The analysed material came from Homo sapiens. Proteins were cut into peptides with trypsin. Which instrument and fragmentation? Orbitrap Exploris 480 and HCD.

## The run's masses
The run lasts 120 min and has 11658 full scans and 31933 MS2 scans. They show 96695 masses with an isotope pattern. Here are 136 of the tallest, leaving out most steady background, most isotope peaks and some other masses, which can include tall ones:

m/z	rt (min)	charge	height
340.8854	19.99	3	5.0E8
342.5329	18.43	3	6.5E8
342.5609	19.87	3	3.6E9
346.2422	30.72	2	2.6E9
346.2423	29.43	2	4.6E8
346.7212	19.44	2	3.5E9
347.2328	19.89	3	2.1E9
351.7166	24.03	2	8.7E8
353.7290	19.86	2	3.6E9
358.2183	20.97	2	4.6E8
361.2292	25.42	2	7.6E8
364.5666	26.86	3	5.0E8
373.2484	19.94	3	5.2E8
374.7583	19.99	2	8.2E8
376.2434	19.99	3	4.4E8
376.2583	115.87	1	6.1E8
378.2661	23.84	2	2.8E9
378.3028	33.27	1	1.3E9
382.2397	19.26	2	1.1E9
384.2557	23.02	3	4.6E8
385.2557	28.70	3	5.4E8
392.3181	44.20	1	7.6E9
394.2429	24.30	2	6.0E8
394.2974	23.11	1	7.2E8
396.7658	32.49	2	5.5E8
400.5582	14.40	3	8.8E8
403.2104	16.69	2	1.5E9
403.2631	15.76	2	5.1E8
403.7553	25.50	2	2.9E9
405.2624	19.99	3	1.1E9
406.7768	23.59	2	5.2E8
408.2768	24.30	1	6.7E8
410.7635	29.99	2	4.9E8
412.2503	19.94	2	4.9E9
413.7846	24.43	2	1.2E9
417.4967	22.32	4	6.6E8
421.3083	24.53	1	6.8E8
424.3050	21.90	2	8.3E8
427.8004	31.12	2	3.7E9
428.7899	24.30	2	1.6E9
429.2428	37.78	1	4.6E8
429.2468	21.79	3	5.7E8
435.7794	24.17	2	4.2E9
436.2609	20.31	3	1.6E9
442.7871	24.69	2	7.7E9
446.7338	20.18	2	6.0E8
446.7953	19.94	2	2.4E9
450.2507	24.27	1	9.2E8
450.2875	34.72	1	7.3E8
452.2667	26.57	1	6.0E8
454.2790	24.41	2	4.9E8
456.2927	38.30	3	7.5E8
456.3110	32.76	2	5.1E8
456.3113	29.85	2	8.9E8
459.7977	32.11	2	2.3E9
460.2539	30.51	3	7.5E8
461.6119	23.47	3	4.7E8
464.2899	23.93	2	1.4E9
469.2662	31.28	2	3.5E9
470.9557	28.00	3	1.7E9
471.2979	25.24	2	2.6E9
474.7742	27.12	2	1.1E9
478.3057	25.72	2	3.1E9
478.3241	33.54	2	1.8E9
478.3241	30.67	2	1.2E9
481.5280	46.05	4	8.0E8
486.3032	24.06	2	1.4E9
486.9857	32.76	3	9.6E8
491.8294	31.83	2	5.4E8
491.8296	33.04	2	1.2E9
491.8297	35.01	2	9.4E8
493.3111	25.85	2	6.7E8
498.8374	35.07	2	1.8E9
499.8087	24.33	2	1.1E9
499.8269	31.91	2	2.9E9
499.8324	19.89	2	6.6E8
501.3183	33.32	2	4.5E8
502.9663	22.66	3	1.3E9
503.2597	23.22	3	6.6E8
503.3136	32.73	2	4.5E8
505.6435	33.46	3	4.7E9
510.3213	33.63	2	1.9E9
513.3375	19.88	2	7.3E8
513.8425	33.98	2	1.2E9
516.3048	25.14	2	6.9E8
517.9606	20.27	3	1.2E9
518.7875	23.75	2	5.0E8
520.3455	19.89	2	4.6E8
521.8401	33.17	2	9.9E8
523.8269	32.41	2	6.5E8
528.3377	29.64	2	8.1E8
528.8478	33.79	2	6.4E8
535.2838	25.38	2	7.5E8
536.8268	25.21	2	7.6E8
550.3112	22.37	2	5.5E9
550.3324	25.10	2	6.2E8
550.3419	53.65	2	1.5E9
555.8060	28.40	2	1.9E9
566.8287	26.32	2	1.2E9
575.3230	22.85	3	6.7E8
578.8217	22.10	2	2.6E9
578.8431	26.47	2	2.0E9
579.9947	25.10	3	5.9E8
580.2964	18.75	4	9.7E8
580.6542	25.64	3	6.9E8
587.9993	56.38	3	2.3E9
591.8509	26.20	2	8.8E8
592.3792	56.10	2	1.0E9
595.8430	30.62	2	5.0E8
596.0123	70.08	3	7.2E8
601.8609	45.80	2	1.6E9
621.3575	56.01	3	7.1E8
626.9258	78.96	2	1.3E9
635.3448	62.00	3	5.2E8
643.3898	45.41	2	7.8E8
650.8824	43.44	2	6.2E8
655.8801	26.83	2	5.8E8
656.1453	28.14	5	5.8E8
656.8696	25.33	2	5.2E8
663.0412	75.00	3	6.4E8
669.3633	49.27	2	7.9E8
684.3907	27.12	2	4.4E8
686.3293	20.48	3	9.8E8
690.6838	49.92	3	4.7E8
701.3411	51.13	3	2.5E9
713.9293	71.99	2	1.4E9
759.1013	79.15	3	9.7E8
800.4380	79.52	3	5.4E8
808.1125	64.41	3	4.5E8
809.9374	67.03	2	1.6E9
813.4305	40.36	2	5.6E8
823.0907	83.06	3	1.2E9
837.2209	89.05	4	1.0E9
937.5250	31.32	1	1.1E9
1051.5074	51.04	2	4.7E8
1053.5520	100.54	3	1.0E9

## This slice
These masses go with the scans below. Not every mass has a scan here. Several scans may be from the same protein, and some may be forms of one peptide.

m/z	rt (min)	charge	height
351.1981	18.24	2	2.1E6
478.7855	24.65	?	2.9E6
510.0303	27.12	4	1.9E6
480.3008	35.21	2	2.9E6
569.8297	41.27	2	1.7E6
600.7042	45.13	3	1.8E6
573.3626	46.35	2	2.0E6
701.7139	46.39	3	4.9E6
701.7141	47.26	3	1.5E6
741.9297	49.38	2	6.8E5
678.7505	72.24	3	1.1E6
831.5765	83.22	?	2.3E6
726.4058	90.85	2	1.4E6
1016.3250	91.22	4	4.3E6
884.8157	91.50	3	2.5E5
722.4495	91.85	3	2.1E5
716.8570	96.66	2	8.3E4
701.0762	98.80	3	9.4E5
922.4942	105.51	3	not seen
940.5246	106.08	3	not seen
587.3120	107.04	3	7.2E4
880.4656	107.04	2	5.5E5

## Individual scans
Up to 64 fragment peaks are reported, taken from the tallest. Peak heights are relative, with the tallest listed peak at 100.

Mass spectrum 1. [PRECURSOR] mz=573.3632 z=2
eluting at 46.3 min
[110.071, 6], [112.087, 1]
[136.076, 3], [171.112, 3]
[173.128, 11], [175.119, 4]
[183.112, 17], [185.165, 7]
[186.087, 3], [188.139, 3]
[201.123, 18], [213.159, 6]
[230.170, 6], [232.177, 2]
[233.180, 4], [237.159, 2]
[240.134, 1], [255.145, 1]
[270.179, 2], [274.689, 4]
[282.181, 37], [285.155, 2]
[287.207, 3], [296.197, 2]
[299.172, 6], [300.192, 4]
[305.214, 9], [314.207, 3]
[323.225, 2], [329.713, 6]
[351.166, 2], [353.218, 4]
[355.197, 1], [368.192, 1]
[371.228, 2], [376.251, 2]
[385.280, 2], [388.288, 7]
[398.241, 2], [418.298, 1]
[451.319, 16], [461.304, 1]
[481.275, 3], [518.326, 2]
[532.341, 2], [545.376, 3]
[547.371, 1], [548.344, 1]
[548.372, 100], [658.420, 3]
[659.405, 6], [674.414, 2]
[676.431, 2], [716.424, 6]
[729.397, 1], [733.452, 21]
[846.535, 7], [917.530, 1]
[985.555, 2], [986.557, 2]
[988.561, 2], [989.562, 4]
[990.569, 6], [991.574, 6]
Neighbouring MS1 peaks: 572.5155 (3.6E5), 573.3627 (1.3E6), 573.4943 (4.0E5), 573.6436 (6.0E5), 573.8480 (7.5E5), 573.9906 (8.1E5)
Proposed sequence: VTVLGQPK(tmtpro)
ID confidence: very high
Fragment annotation:
int LG 171.11
a2 173.13
b2-H2O 183.11
int VL-CO 185.17
int GQ 186.09
b2 201.12
int VL 213.16
int VLG 270.18
b3-H2O 282.18
int TVL-H2O 296.20
int LGQ 299.17
b3 300.19
tag ion 305.21
int TVL 314.21
int TVLG 371.23
int VLGQ 398.24
y1 451.32
y2 548.37
y3-H2O 658.42
y3-NH3 659.41
y3 676.43
y4-NH3 716.42
y4 733.45
y5 846.54

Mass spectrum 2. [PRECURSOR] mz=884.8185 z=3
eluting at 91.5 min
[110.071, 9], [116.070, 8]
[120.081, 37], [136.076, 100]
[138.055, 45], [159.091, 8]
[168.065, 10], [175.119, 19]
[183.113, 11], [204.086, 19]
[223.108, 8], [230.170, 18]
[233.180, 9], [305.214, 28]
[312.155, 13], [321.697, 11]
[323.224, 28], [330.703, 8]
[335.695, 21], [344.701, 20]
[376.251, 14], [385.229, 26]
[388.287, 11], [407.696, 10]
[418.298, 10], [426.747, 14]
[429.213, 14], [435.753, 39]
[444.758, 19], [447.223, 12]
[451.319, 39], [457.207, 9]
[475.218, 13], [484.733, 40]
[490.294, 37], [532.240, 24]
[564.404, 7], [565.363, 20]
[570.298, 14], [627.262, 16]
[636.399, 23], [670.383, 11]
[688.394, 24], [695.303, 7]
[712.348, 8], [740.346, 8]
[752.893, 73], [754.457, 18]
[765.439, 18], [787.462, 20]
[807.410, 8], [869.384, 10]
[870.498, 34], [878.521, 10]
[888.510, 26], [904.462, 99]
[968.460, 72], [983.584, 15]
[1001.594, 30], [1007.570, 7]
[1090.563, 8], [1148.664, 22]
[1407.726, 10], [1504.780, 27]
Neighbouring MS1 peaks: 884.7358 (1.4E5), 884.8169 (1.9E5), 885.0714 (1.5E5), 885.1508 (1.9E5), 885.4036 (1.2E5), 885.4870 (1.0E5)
Proposed sequence: (tmtpro)-ANPTVTLFPPSSEELQ(deam)ANK(tmtpro)
ID confidence: very high
Fragment annotation:
imm(F) 120.08
tag ion 305.21
b1 376.25
int FPPS 429.21
y1 451.32
b2 490.29
y2 565.36
int PPSSEE 627.26
y3 636.40
b4-H2O 670.38
b4 688.39
y11++ 752.89
y4 765.44
b5 787.46
b6-H2O 870.50
y5 878.52
b6 888.51
b7-H2O 983.58
b7 1001.59
y6 1007.57
b8 1148.66
y10 1407.73
y11 1504.78

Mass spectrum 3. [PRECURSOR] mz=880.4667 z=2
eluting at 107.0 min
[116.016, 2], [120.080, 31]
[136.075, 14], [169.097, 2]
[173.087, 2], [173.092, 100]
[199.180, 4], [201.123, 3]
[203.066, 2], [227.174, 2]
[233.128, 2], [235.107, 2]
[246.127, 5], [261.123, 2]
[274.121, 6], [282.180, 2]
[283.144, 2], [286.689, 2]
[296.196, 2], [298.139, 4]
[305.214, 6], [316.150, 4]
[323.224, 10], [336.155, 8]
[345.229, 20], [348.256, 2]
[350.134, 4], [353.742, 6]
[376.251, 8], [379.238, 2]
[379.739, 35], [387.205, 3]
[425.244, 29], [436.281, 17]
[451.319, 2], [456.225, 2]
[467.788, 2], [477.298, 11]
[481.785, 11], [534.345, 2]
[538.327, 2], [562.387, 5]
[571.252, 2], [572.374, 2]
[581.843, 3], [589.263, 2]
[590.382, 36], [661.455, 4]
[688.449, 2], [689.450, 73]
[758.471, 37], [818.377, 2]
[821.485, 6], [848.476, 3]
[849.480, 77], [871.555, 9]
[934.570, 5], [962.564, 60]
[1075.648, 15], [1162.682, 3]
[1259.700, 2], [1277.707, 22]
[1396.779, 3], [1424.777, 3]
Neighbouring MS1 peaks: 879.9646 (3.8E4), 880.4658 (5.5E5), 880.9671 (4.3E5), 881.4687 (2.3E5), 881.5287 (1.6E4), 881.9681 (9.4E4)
Proposed sequence: (tmtpro)-ATLVC(cam)LISDFYPG
ID confidence: very high
Fragment annotation:
imm(F) 120.08
imm(Y) 136.08
y2 173.09
int LI-CO 199.18
int IS 201.12
int SD 203.07
int LI 227.17
int YP-CO 233.13
int C(cam)L-CO 246.13
int YP 261.12
int C(cam)L 274.12
int ISD-H2O 298.14
tag ion 305.21
int ISD 316.15
y3 336.16
a1 348.26
int SDF 350.13
b1 376.25
int C(cam)LI 387.21
b2 477.30
a3 562.39
b3-H2O 572.37
b3 590.38
a4 661.46
b4 689.45
a5 821.49
b5 849.48
a6 934.57
b6 962.56
b7 1075.65
b8 1162.68
b9-H2O 1259.70
b9 1277.71
a10 1396.78
b10 1424.78

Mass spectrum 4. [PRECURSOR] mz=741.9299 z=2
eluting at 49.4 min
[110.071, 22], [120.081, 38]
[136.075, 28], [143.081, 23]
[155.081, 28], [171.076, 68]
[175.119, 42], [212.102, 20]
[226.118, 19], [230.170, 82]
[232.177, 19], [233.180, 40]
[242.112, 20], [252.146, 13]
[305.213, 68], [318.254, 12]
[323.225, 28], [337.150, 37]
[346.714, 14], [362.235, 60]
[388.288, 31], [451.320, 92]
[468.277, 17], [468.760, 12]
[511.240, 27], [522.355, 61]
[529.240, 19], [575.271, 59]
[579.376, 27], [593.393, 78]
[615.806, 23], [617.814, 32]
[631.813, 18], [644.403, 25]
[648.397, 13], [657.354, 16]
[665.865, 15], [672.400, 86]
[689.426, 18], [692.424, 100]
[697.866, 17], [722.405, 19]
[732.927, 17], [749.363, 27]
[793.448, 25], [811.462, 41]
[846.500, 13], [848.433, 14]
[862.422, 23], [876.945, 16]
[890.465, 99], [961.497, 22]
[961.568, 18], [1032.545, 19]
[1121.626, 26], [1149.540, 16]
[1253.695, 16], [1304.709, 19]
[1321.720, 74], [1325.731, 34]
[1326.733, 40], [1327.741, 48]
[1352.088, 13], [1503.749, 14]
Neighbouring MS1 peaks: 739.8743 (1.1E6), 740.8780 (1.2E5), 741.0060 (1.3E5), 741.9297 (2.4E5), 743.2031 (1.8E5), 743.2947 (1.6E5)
Proposed sequence: (tmtpro)-GPGGVW(diox)AAK(tmtpro)
ID confidence: high
Fragment annotation:
int PGG 212.10
tag ion 305.21
b1 362.24
y1 451.32
y2 522.36
int PGGVW(diox) 529.24
y3 593.39
a5 644.40
b5 672.40
p-H2O++ 732.93
y4-H2O 793.45
y4 811.46
b6 890.47
b7 961.50
b8 1032.55
y8 1121.63

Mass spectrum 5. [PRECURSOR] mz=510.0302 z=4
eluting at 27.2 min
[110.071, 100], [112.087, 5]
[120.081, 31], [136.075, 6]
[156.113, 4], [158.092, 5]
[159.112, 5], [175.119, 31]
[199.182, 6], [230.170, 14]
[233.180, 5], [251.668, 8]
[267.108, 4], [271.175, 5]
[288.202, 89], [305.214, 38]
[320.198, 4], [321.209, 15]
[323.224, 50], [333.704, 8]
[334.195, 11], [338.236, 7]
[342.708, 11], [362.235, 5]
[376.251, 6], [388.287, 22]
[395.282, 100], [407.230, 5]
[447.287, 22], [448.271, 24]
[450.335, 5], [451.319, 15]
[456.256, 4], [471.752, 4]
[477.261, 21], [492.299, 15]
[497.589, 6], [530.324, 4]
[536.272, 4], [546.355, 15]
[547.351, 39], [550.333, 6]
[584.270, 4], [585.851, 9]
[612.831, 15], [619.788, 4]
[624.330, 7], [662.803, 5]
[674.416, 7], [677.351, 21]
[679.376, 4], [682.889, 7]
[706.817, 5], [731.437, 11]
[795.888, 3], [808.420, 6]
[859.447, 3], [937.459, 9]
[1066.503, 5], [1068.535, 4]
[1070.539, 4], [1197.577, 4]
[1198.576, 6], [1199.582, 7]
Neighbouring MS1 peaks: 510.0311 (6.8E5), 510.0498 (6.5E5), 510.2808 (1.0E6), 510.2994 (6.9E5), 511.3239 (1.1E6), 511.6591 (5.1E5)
Proposed sequence: K(tmtpro)NHEEEMK(tmtpro)DLR
ID confidence: high
Fragment annotation:
imm(H) 110.07
imm(R-NH3) 112.09
y1-NH3 158.09
y1 175.12
y2-NH3 271.18
y2 288.20
tag ion 305.21
b3-H2O++ 333.70
b3-NH3++ 334.20
b3++ 342.71
b4++ 407.23
b5++ 471.75
y9+++ 497.59
b2-NH3 530.32
b6++ 536.27
b2 547.35
y7++ 612.83
y8++ 677.35
int MK(tmtpro)D 679.38
int EMK(tmtpro)D 808.42

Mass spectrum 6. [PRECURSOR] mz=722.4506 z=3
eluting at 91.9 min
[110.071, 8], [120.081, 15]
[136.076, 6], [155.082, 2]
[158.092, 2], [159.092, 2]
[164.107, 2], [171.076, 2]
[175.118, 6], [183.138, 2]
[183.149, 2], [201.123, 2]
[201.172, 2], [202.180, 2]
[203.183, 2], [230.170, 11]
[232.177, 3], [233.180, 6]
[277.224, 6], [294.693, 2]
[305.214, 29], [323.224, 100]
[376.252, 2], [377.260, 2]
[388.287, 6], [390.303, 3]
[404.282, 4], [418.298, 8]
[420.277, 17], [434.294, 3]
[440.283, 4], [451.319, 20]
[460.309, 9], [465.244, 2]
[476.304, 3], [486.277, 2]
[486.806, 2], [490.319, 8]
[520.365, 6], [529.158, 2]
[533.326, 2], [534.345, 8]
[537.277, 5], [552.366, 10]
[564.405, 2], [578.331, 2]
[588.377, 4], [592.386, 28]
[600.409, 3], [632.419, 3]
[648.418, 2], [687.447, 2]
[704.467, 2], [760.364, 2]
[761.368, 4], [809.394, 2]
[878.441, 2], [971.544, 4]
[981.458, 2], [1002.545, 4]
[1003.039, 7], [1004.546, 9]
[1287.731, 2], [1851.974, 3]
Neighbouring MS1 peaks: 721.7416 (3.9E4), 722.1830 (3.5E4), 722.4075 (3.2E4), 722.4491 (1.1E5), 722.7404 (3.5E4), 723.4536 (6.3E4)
Proposed sequence: (tmtpro)-VEPVGNAPLLALVHK(tmtpro)
ID confidence: low
Fragment annotation:
imm(H) 110.07
y2++ 294.69
tag ion 305.21
b1 404.28
y1-NH3 434.29
y1 451.32
b2 533.33
y2 588.38
y3 687.45
b7 971.54

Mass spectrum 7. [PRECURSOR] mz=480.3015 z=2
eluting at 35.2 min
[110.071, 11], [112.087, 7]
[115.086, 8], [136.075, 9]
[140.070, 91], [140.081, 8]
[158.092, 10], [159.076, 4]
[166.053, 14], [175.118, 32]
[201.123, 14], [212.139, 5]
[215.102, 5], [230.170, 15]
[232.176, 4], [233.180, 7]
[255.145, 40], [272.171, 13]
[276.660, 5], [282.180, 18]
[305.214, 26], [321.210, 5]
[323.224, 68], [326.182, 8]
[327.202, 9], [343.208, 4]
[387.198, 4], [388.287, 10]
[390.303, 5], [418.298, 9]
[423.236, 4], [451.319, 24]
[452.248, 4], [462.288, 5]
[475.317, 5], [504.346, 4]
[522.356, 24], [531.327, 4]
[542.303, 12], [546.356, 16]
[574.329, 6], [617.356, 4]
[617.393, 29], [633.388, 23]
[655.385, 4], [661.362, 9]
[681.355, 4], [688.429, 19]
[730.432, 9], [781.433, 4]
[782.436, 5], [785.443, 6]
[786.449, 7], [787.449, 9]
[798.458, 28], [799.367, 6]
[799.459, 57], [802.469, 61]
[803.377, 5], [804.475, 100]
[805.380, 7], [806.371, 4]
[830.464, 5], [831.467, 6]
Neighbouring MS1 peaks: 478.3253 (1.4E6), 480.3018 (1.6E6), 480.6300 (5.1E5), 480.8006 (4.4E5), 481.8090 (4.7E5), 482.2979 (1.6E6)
Proposed sequence: (tmtpro)-LGAAAPR
ID confidence: very high
Fragment annotation:
imm(R-NH3) 112.09
y1-NH3 158.09
y1 175.12
y2-NH3 255.15
y2 272.17
tag ion 305.21
y3-NH3 326.18
y3 343.21
a1 390.30
b1 418.30
b2 475.32
y6 542.30
b3 546.36
b4 617.39
b5 688.43

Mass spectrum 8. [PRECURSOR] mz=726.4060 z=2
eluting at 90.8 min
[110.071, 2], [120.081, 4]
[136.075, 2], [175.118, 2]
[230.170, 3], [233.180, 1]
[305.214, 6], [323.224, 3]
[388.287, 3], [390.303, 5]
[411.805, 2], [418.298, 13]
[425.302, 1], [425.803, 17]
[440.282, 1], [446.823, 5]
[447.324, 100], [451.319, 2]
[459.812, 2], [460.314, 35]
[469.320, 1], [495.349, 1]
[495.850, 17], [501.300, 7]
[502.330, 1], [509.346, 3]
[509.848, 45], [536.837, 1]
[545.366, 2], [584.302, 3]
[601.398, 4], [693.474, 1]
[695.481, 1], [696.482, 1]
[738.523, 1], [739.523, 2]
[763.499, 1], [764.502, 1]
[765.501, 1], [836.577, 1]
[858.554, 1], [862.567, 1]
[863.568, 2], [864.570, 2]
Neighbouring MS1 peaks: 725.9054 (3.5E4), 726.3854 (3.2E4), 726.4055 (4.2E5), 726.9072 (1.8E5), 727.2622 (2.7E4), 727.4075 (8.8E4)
Proposed sequence: no reliable match

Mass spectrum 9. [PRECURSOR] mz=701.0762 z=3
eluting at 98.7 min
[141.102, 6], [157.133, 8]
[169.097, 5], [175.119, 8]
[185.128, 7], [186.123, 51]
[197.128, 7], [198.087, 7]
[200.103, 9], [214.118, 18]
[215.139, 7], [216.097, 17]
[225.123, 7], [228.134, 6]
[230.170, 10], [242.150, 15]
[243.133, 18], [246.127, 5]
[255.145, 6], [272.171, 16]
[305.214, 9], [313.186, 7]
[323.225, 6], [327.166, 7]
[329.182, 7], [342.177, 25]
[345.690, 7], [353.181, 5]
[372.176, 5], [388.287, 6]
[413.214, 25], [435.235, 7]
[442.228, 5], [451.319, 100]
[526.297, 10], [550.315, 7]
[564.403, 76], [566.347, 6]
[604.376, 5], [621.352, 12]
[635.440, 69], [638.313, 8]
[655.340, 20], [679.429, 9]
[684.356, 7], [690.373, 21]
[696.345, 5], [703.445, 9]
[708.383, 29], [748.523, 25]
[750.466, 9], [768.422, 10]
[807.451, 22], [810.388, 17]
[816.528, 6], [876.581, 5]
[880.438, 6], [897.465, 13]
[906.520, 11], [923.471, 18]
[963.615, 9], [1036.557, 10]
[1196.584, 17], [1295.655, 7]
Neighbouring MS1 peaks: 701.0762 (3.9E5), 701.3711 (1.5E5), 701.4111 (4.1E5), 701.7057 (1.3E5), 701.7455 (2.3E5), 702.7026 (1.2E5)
Proposed sequence: NVQALEIELQSQLALK(tmtpro)
ID confidence: very high
Fragment annotation:
int AL-CO 157.13
int AL 185.13
a2 186.12
int QS-H2O 198.09
int QA 200.10
b2 214.12
int LE-CO 215.14
int QS 216.10
int LE-H2O 225.12
int VQ 228.13
int LQ 242.15
int LE 243.13
tag ion 305.21
int QAL 313.19
int LQS 329.18
b3 342.18
int EIE 372.18
b4 413.21
int QALE 442.23
y1 451.32
b5 526.30
y2 564.40
y3 635.44
b6-NH3 638.31
b6 655.34
y4 748.52
b7 768.42
y5 876.58
b8-NH3 880.44
b8 897.47
y6 963.62

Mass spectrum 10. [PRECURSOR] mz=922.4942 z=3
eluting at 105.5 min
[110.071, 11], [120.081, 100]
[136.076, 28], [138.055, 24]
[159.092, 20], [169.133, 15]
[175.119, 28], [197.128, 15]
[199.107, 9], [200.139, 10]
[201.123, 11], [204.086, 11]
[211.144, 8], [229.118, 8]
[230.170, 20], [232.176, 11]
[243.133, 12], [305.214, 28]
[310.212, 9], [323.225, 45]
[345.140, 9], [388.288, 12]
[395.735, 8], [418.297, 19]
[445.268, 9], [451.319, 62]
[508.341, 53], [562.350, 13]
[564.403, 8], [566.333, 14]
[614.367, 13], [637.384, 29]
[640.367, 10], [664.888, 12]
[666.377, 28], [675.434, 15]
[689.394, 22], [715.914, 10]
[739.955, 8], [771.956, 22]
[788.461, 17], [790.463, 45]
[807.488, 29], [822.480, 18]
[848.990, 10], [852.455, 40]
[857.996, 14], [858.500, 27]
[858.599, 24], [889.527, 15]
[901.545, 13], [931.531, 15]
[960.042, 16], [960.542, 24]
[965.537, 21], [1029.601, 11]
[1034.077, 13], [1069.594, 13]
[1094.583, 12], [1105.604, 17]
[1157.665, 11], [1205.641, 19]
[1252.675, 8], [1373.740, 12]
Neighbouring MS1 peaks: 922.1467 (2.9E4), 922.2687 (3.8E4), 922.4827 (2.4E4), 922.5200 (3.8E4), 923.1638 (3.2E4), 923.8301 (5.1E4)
Proposed sequence: (tmtpro)-VFDWIEANLSEQQIVSNTLVR
ID confidence: very high
Fragment annotation:
imm(F) 120.08
imm(W) 159.09
y1 175.12
tag ion 305.21
int SEQ 345.14
b3 666.38
y6 689.39
y7 788.46
b4 852.46
y8 901.55
b5 965.54
y9 1029.60
b6 1094.58
y10 1157.67
y12 1373.74

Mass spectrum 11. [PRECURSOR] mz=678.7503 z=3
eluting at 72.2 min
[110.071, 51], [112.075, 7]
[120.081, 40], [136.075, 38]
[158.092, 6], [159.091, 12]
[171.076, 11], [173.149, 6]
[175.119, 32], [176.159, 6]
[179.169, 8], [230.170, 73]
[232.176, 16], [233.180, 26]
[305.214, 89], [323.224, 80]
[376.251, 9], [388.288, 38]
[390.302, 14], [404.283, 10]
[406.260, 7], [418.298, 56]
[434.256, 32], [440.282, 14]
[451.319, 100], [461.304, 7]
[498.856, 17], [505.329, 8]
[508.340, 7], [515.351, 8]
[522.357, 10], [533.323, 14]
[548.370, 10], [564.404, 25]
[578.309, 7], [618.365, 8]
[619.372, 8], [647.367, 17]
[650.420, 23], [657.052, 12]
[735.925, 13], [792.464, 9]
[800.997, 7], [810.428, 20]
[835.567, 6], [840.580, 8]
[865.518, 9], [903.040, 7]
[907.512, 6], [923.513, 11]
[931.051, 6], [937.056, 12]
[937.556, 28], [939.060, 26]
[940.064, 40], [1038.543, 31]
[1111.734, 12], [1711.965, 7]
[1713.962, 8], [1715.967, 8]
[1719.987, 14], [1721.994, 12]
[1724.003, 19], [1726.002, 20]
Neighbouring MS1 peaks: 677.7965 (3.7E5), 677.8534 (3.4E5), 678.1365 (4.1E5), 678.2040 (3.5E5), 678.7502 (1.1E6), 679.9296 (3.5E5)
Proposed sequence: (tmtpro)-EVNYIDK(tmtpro)IK(tmtpro)
ID confidence: very high
Fragment annotation:
imm(Y) 136.08
tag ion 305.21
a1 406.26
b1 434.26
y1 451.32
y3++ 498.86
a2 505.33
b2 533.32
y2 564.40
a3 619.37
b3 647.37
b7++ 735.93
b8++ 792.46
y8++ 801.00
b4 810.43
b5 923.51
b6 1038.54
y4 1111.73

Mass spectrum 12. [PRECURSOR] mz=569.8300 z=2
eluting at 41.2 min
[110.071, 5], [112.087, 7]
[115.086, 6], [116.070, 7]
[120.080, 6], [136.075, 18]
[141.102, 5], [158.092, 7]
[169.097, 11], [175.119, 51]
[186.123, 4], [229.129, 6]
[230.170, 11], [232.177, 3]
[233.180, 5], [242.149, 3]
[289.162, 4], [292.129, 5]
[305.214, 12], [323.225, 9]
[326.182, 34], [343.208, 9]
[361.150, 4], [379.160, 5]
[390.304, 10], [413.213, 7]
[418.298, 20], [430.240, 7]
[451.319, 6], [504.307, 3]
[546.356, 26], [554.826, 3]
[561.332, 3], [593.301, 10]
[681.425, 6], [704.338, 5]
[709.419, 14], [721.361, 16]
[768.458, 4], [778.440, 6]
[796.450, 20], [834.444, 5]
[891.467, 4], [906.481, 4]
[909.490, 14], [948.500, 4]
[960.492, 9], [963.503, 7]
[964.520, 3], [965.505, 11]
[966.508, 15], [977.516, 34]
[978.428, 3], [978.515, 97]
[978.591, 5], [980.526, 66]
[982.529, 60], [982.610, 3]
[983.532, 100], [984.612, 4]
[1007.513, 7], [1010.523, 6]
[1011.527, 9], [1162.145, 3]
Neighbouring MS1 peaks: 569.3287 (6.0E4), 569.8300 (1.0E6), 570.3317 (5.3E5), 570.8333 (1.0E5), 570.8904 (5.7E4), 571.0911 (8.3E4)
Proposed sequence: (tmtpro)-IQYSPAR
ID confidence: very high
Fragment annotation:
imm(R-NH3) 112.09
imm(Y) 136.08
y1-NH3 158.09
y1 175.12
y2-NH3 229.13
tag ion 305.21
y3-NH3 326.18
y3 343.21
int QYS-H2O 361.15
int QYS 379.16
a1 390.30
y4-NH3 413.21
b1 418.30
y4 430.24
b2 546.36
y5 593.30
a3 681.43
y6-NH3 704.34
b3 709.42
y6 721.36
a4 768.46
b4-H2O 778.44
b4 796.45

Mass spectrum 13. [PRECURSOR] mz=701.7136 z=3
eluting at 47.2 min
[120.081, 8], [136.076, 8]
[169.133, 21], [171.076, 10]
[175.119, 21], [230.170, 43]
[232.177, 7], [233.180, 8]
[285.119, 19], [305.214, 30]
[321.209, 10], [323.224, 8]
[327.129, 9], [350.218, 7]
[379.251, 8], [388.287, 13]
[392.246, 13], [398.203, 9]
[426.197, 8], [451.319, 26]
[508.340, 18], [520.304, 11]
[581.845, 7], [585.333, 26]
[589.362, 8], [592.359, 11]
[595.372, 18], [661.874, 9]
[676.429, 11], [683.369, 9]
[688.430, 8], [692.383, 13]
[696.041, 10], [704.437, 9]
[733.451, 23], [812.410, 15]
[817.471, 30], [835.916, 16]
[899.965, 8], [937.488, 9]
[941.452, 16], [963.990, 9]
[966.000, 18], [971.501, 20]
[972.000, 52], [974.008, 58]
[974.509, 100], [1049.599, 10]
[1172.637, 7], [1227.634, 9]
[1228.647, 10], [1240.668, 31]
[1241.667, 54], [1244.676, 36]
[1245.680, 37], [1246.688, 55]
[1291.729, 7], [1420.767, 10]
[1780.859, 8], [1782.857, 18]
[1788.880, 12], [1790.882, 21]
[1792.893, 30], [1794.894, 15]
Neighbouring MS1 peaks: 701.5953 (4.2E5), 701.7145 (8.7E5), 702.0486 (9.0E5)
Proposed sequence: (tmtpro)-SQYEQ(deam)LAEQNRK(tmtpro)
ID confidence: high
Fragment annotation:
imm(Y) 136.08
tag ion 305.21
b1 392.25
y1 451.32
b2 520.30
y7++ 581.85
b3 683.37
p-NH3+++ 696.04
y3-NH3 704.44
b4 812.41
b5 941.45
y6 1049.60
y8 1291.73
y9 1420.77

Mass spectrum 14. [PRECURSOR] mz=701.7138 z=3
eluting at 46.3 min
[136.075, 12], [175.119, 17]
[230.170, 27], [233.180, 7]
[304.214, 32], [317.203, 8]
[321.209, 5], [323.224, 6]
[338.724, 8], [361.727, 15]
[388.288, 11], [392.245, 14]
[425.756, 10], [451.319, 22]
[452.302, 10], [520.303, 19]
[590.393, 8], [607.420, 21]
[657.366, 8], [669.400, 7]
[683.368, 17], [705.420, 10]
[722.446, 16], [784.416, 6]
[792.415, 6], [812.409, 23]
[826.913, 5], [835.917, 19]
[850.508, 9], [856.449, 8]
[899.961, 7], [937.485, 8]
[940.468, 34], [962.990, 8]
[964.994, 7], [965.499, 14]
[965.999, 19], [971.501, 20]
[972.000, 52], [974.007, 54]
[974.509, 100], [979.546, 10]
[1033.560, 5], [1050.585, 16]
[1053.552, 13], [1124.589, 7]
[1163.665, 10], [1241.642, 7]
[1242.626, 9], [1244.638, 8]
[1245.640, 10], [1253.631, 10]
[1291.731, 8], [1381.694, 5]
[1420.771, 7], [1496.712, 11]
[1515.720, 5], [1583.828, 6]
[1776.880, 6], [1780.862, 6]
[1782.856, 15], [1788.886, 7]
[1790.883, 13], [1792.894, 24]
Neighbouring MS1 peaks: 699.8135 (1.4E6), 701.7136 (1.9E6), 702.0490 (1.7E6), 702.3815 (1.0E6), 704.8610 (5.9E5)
Same precursor as scan 13. A modification may sit on another residue here, which would move the fragments between the two sites. Shared peaks include scan 13's b1, b2, b3, b4, y1, y8 and y9.
Proposed sequence: (tmtpro)-SQYEQLAEQN(deam)RK(tmtpro)
ID confidence: very high
Fragment annotation:
imm(Y) 136.08
y2++ 304.21
y3++ 361.73
b1 392.25
y4++ 425.76
y1 451.32
b2 520.30
y2-NH3 590.39
y2 607.42
b3 683.37
y3-NH3 705.42
y3 722.45
a4 784.42
y10++ 792.42
b4 812.41
b11++ 826.91
y4 850.51
y11++ 856.45
b5 940.47
y5 979.55
y6-NH3 1033.56
y6 1050.59
b6 1053.55
b7 1124.59
y7 1163.67
b8 1253.63
y8 1291.73
b9 1381.69
y9 1420.77
b10 1496.71
y10 1583.83

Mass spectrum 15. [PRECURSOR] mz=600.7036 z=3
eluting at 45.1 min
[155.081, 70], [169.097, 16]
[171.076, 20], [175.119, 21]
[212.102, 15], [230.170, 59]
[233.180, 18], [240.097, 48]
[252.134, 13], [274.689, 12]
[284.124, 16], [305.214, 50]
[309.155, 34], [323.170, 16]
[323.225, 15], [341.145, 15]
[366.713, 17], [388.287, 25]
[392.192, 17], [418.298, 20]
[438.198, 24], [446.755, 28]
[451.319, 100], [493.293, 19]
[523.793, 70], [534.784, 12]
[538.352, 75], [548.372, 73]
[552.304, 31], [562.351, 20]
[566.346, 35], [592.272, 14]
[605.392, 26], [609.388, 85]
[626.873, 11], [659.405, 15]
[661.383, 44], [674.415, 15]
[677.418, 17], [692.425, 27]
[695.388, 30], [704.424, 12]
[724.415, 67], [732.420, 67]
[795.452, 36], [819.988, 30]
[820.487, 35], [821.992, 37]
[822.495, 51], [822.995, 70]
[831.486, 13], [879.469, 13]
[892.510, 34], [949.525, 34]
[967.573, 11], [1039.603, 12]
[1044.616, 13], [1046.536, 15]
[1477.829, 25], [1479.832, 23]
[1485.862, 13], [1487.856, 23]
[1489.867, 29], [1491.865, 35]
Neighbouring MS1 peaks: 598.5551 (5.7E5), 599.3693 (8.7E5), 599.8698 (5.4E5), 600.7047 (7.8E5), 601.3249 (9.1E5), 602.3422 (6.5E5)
Proposed sequence: (tmtpro)-LAK(tmtpro)SDEPK(tmtpro)
ID confidence: high
Fragment annotation:
y2++ 274.69
tag ion 305.21
b1 418.30
y1 451.32
y2 548.37
b5++ 562.35
b6++ 626.87
y3-H2O 659.41
y3 677.42
y5 879.47
Apparently also in the isolation window: (tmtpro)-STPAAVGAM(ox)EDK(tmtpro) [z=3] - b2 493.29, y2 566.35, b4 661.38, y3 695.39, b5 732.42, b6 831.49

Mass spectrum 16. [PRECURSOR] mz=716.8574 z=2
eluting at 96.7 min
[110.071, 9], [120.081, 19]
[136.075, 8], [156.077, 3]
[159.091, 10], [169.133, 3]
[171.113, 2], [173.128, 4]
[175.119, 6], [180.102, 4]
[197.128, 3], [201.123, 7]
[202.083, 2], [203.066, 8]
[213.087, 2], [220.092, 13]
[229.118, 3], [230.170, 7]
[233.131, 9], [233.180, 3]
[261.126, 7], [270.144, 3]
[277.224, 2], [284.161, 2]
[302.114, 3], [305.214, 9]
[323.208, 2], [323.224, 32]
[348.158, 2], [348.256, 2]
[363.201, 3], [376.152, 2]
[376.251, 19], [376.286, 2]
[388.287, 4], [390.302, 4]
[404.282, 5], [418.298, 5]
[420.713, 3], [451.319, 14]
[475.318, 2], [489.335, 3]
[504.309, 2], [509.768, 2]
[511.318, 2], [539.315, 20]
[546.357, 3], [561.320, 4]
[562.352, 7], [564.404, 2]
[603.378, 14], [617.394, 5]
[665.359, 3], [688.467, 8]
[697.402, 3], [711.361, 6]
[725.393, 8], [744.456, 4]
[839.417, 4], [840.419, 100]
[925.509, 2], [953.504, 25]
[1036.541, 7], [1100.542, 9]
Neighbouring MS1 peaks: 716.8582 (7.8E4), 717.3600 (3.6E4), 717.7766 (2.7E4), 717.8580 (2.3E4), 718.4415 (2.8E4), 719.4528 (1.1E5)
Proposed sequence: (tmtpro)-AYWDIM(ox)ISN
ID confidence: very high
Fragment annotation:
imm(Y) 136.08
imm(W) 159.09
int IS-CO 173.13
int IS 201.12
y2-H2O 202.08
y2-NH3 203.07
y2 220.09
int DI 229.12
int IM(ox)-CO 233.13
int IM(ox) 261.13
int WD 302.11
tag ion 305.21
int M(ox)IS 348.16
a1 348.26
int DIM(ox) 376.15
b1 376.25
a2 511.32
b2 539.32
a3 697.40
b3 725.39
b4 840.42
a5 925.51
b5 953.50
b6-CH4SO 1036.54
b6 1100.54

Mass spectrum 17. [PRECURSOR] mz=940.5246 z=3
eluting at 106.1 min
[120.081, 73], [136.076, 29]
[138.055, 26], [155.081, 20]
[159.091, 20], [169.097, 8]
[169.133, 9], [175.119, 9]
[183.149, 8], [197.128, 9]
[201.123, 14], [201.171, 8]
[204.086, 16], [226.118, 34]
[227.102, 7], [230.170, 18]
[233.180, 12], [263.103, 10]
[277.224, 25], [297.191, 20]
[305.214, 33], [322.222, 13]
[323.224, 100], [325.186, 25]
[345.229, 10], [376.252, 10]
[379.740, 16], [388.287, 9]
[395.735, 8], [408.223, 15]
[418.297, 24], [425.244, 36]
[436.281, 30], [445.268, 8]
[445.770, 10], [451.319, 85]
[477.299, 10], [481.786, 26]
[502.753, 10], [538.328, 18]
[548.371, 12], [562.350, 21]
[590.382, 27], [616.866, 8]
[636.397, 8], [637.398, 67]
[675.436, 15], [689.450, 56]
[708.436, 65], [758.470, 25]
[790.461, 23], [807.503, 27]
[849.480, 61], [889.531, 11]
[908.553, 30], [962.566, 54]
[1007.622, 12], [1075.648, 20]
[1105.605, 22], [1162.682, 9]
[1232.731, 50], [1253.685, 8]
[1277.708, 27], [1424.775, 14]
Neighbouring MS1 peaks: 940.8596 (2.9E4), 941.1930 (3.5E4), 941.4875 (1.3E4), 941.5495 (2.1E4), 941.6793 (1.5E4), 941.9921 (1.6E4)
Against scan 3, the neutral mass is about 1059.63 Da heavier. Shared peaks include that scan's b3, b4, b5, b6, b7, b8, b9 and b10. Moved by the same mass: that scan's y2 to 1232.73 (y9 here).
Proposed sequence: (tmtpro)-ATLVC(cam)LISDFYPGAVTVAWK(tmtpro)
ID confidence: very high
Fragment annotation:
imm(F) 120.08
imm(Y) 136.08
int PG 155.08
imm(W) 159.09
int IS 201.12
int PGA 226.12
int DF 263.10
tag ion 305.21
int PGAV 325.19
b1 376.25
y5-H2O++ 445.77
y1 451.32
b2 477.30
b3 590.38
y9++ 616.87
y2 637.40
b4 689.45
y3 708.44
y4 807.50
b5 849.48
y5 908.55
b6 962.57
y6 1007.62
b7 1075.65
b8 1162.68
y9 1232.73
b9 1277.71
b10 1424.78

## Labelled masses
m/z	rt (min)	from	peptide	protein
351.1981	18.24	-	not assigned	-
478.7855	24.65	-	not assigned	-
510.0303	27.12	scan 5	K(tmtpro)NHEEEMK(tmtpro)DLR	KRT10 (or a close relative), a contaminant
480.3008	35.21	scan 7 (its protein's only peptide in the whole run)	(tmtpro)-LGAAAPR	OAS3 (rests on one peptide)
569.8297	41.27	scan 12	(tmtpro)-IQYSPAR	PRG4
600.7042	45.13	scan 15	(tmtpro)-LAK(tmtpro)SDEPK(tmtpro)	H1-0
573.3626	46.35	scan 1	VTVLGQPK(tmtpro)	Immunoglobulin lambda-1 light chain (P0DOX8) (or a close relative)
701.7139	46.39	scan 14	(tmtpro)-SQYEQLAEQN(deam)RK(tmtpro)	KRT10 (or a close relative), a contaminant
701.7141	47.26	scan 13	(tmtpro)-SQYEQ(deam)LAEQNRK(tmtpro)	KRT10 (or a close relative), a contaminant
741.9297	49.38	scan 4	(tmtpro)-GPGGVW(diox)AAK(tmtpro)	SAA4
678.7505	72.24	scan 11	(tmtpro)-EVNYIDK(tmtpro)IK(tmtpro)	CRYZ
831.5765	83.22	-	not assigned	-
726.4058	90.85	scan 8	not assigned	-
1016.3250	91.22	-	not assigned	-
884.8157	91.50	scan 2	(tmtpro)-ANPTVTLFPPSSEELQ(deam)ANK(tmtpro)	Immunoglobulin lambda-1 light chain (P0DOX8) (or a close relative)
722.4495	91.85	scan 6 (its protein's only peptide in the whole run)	(tmtpro)-VEPVGNAPLLALVHK(tmtpro) (uncertain)	TRIP12, if the peptide is right (rests on one peptide)
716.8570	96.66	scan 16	(tmtpro)-AYWDIM(ox)ISN	SAA4
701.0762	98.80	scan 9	NVQALEIELQSQLALK(tmtpro)	KRT10 (or a close relative), a contaminant
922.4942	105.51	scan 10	(tmtpro)-VFDWIEANLSEQQIVSNTLVR	EIF4G1
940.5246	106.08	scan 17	(tmtpro)-ATLVC(cam)LISDFYPGAVTVAWK(tmtpro)	Immunoglobulin lambda-1 light chain (P0DOX8) (or a close relative)
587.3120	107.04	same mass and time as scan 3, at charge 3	(tmtpro)-ATLVC(cam)LISDFYPG	Immunoglobulin lambda-1 light chain (P0DOX8) (or a close relative)
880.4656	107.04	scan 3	(tmtpro)-ATLVC(cam)LISDFYPG	Immunoglobulin lambda-1 light chain (P0DOX8) (or a close relative)

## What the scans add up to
- Scans 1, 2, 3 and 17: 4 peptides of Immunoglobulin lambda-1 light chain (P0DOX8). These scans cover residues 107-153 of its 216 residues. Each could also come from a close relative.
- Scans 4 and 16: 2 peptides of Serum amyloid A-4 protein (SAA4, P35542). These scans cover residues 38-46 and 66-74 of its 130 residues.
- Scans 5, 9, 13 and 14: 3 peptides of Keratin, type I cytoskeletal 10 (KRT10, P13645), a common contaminant. These scans cover residues 285-295, 323-334 and 371-386 of its 584 residues.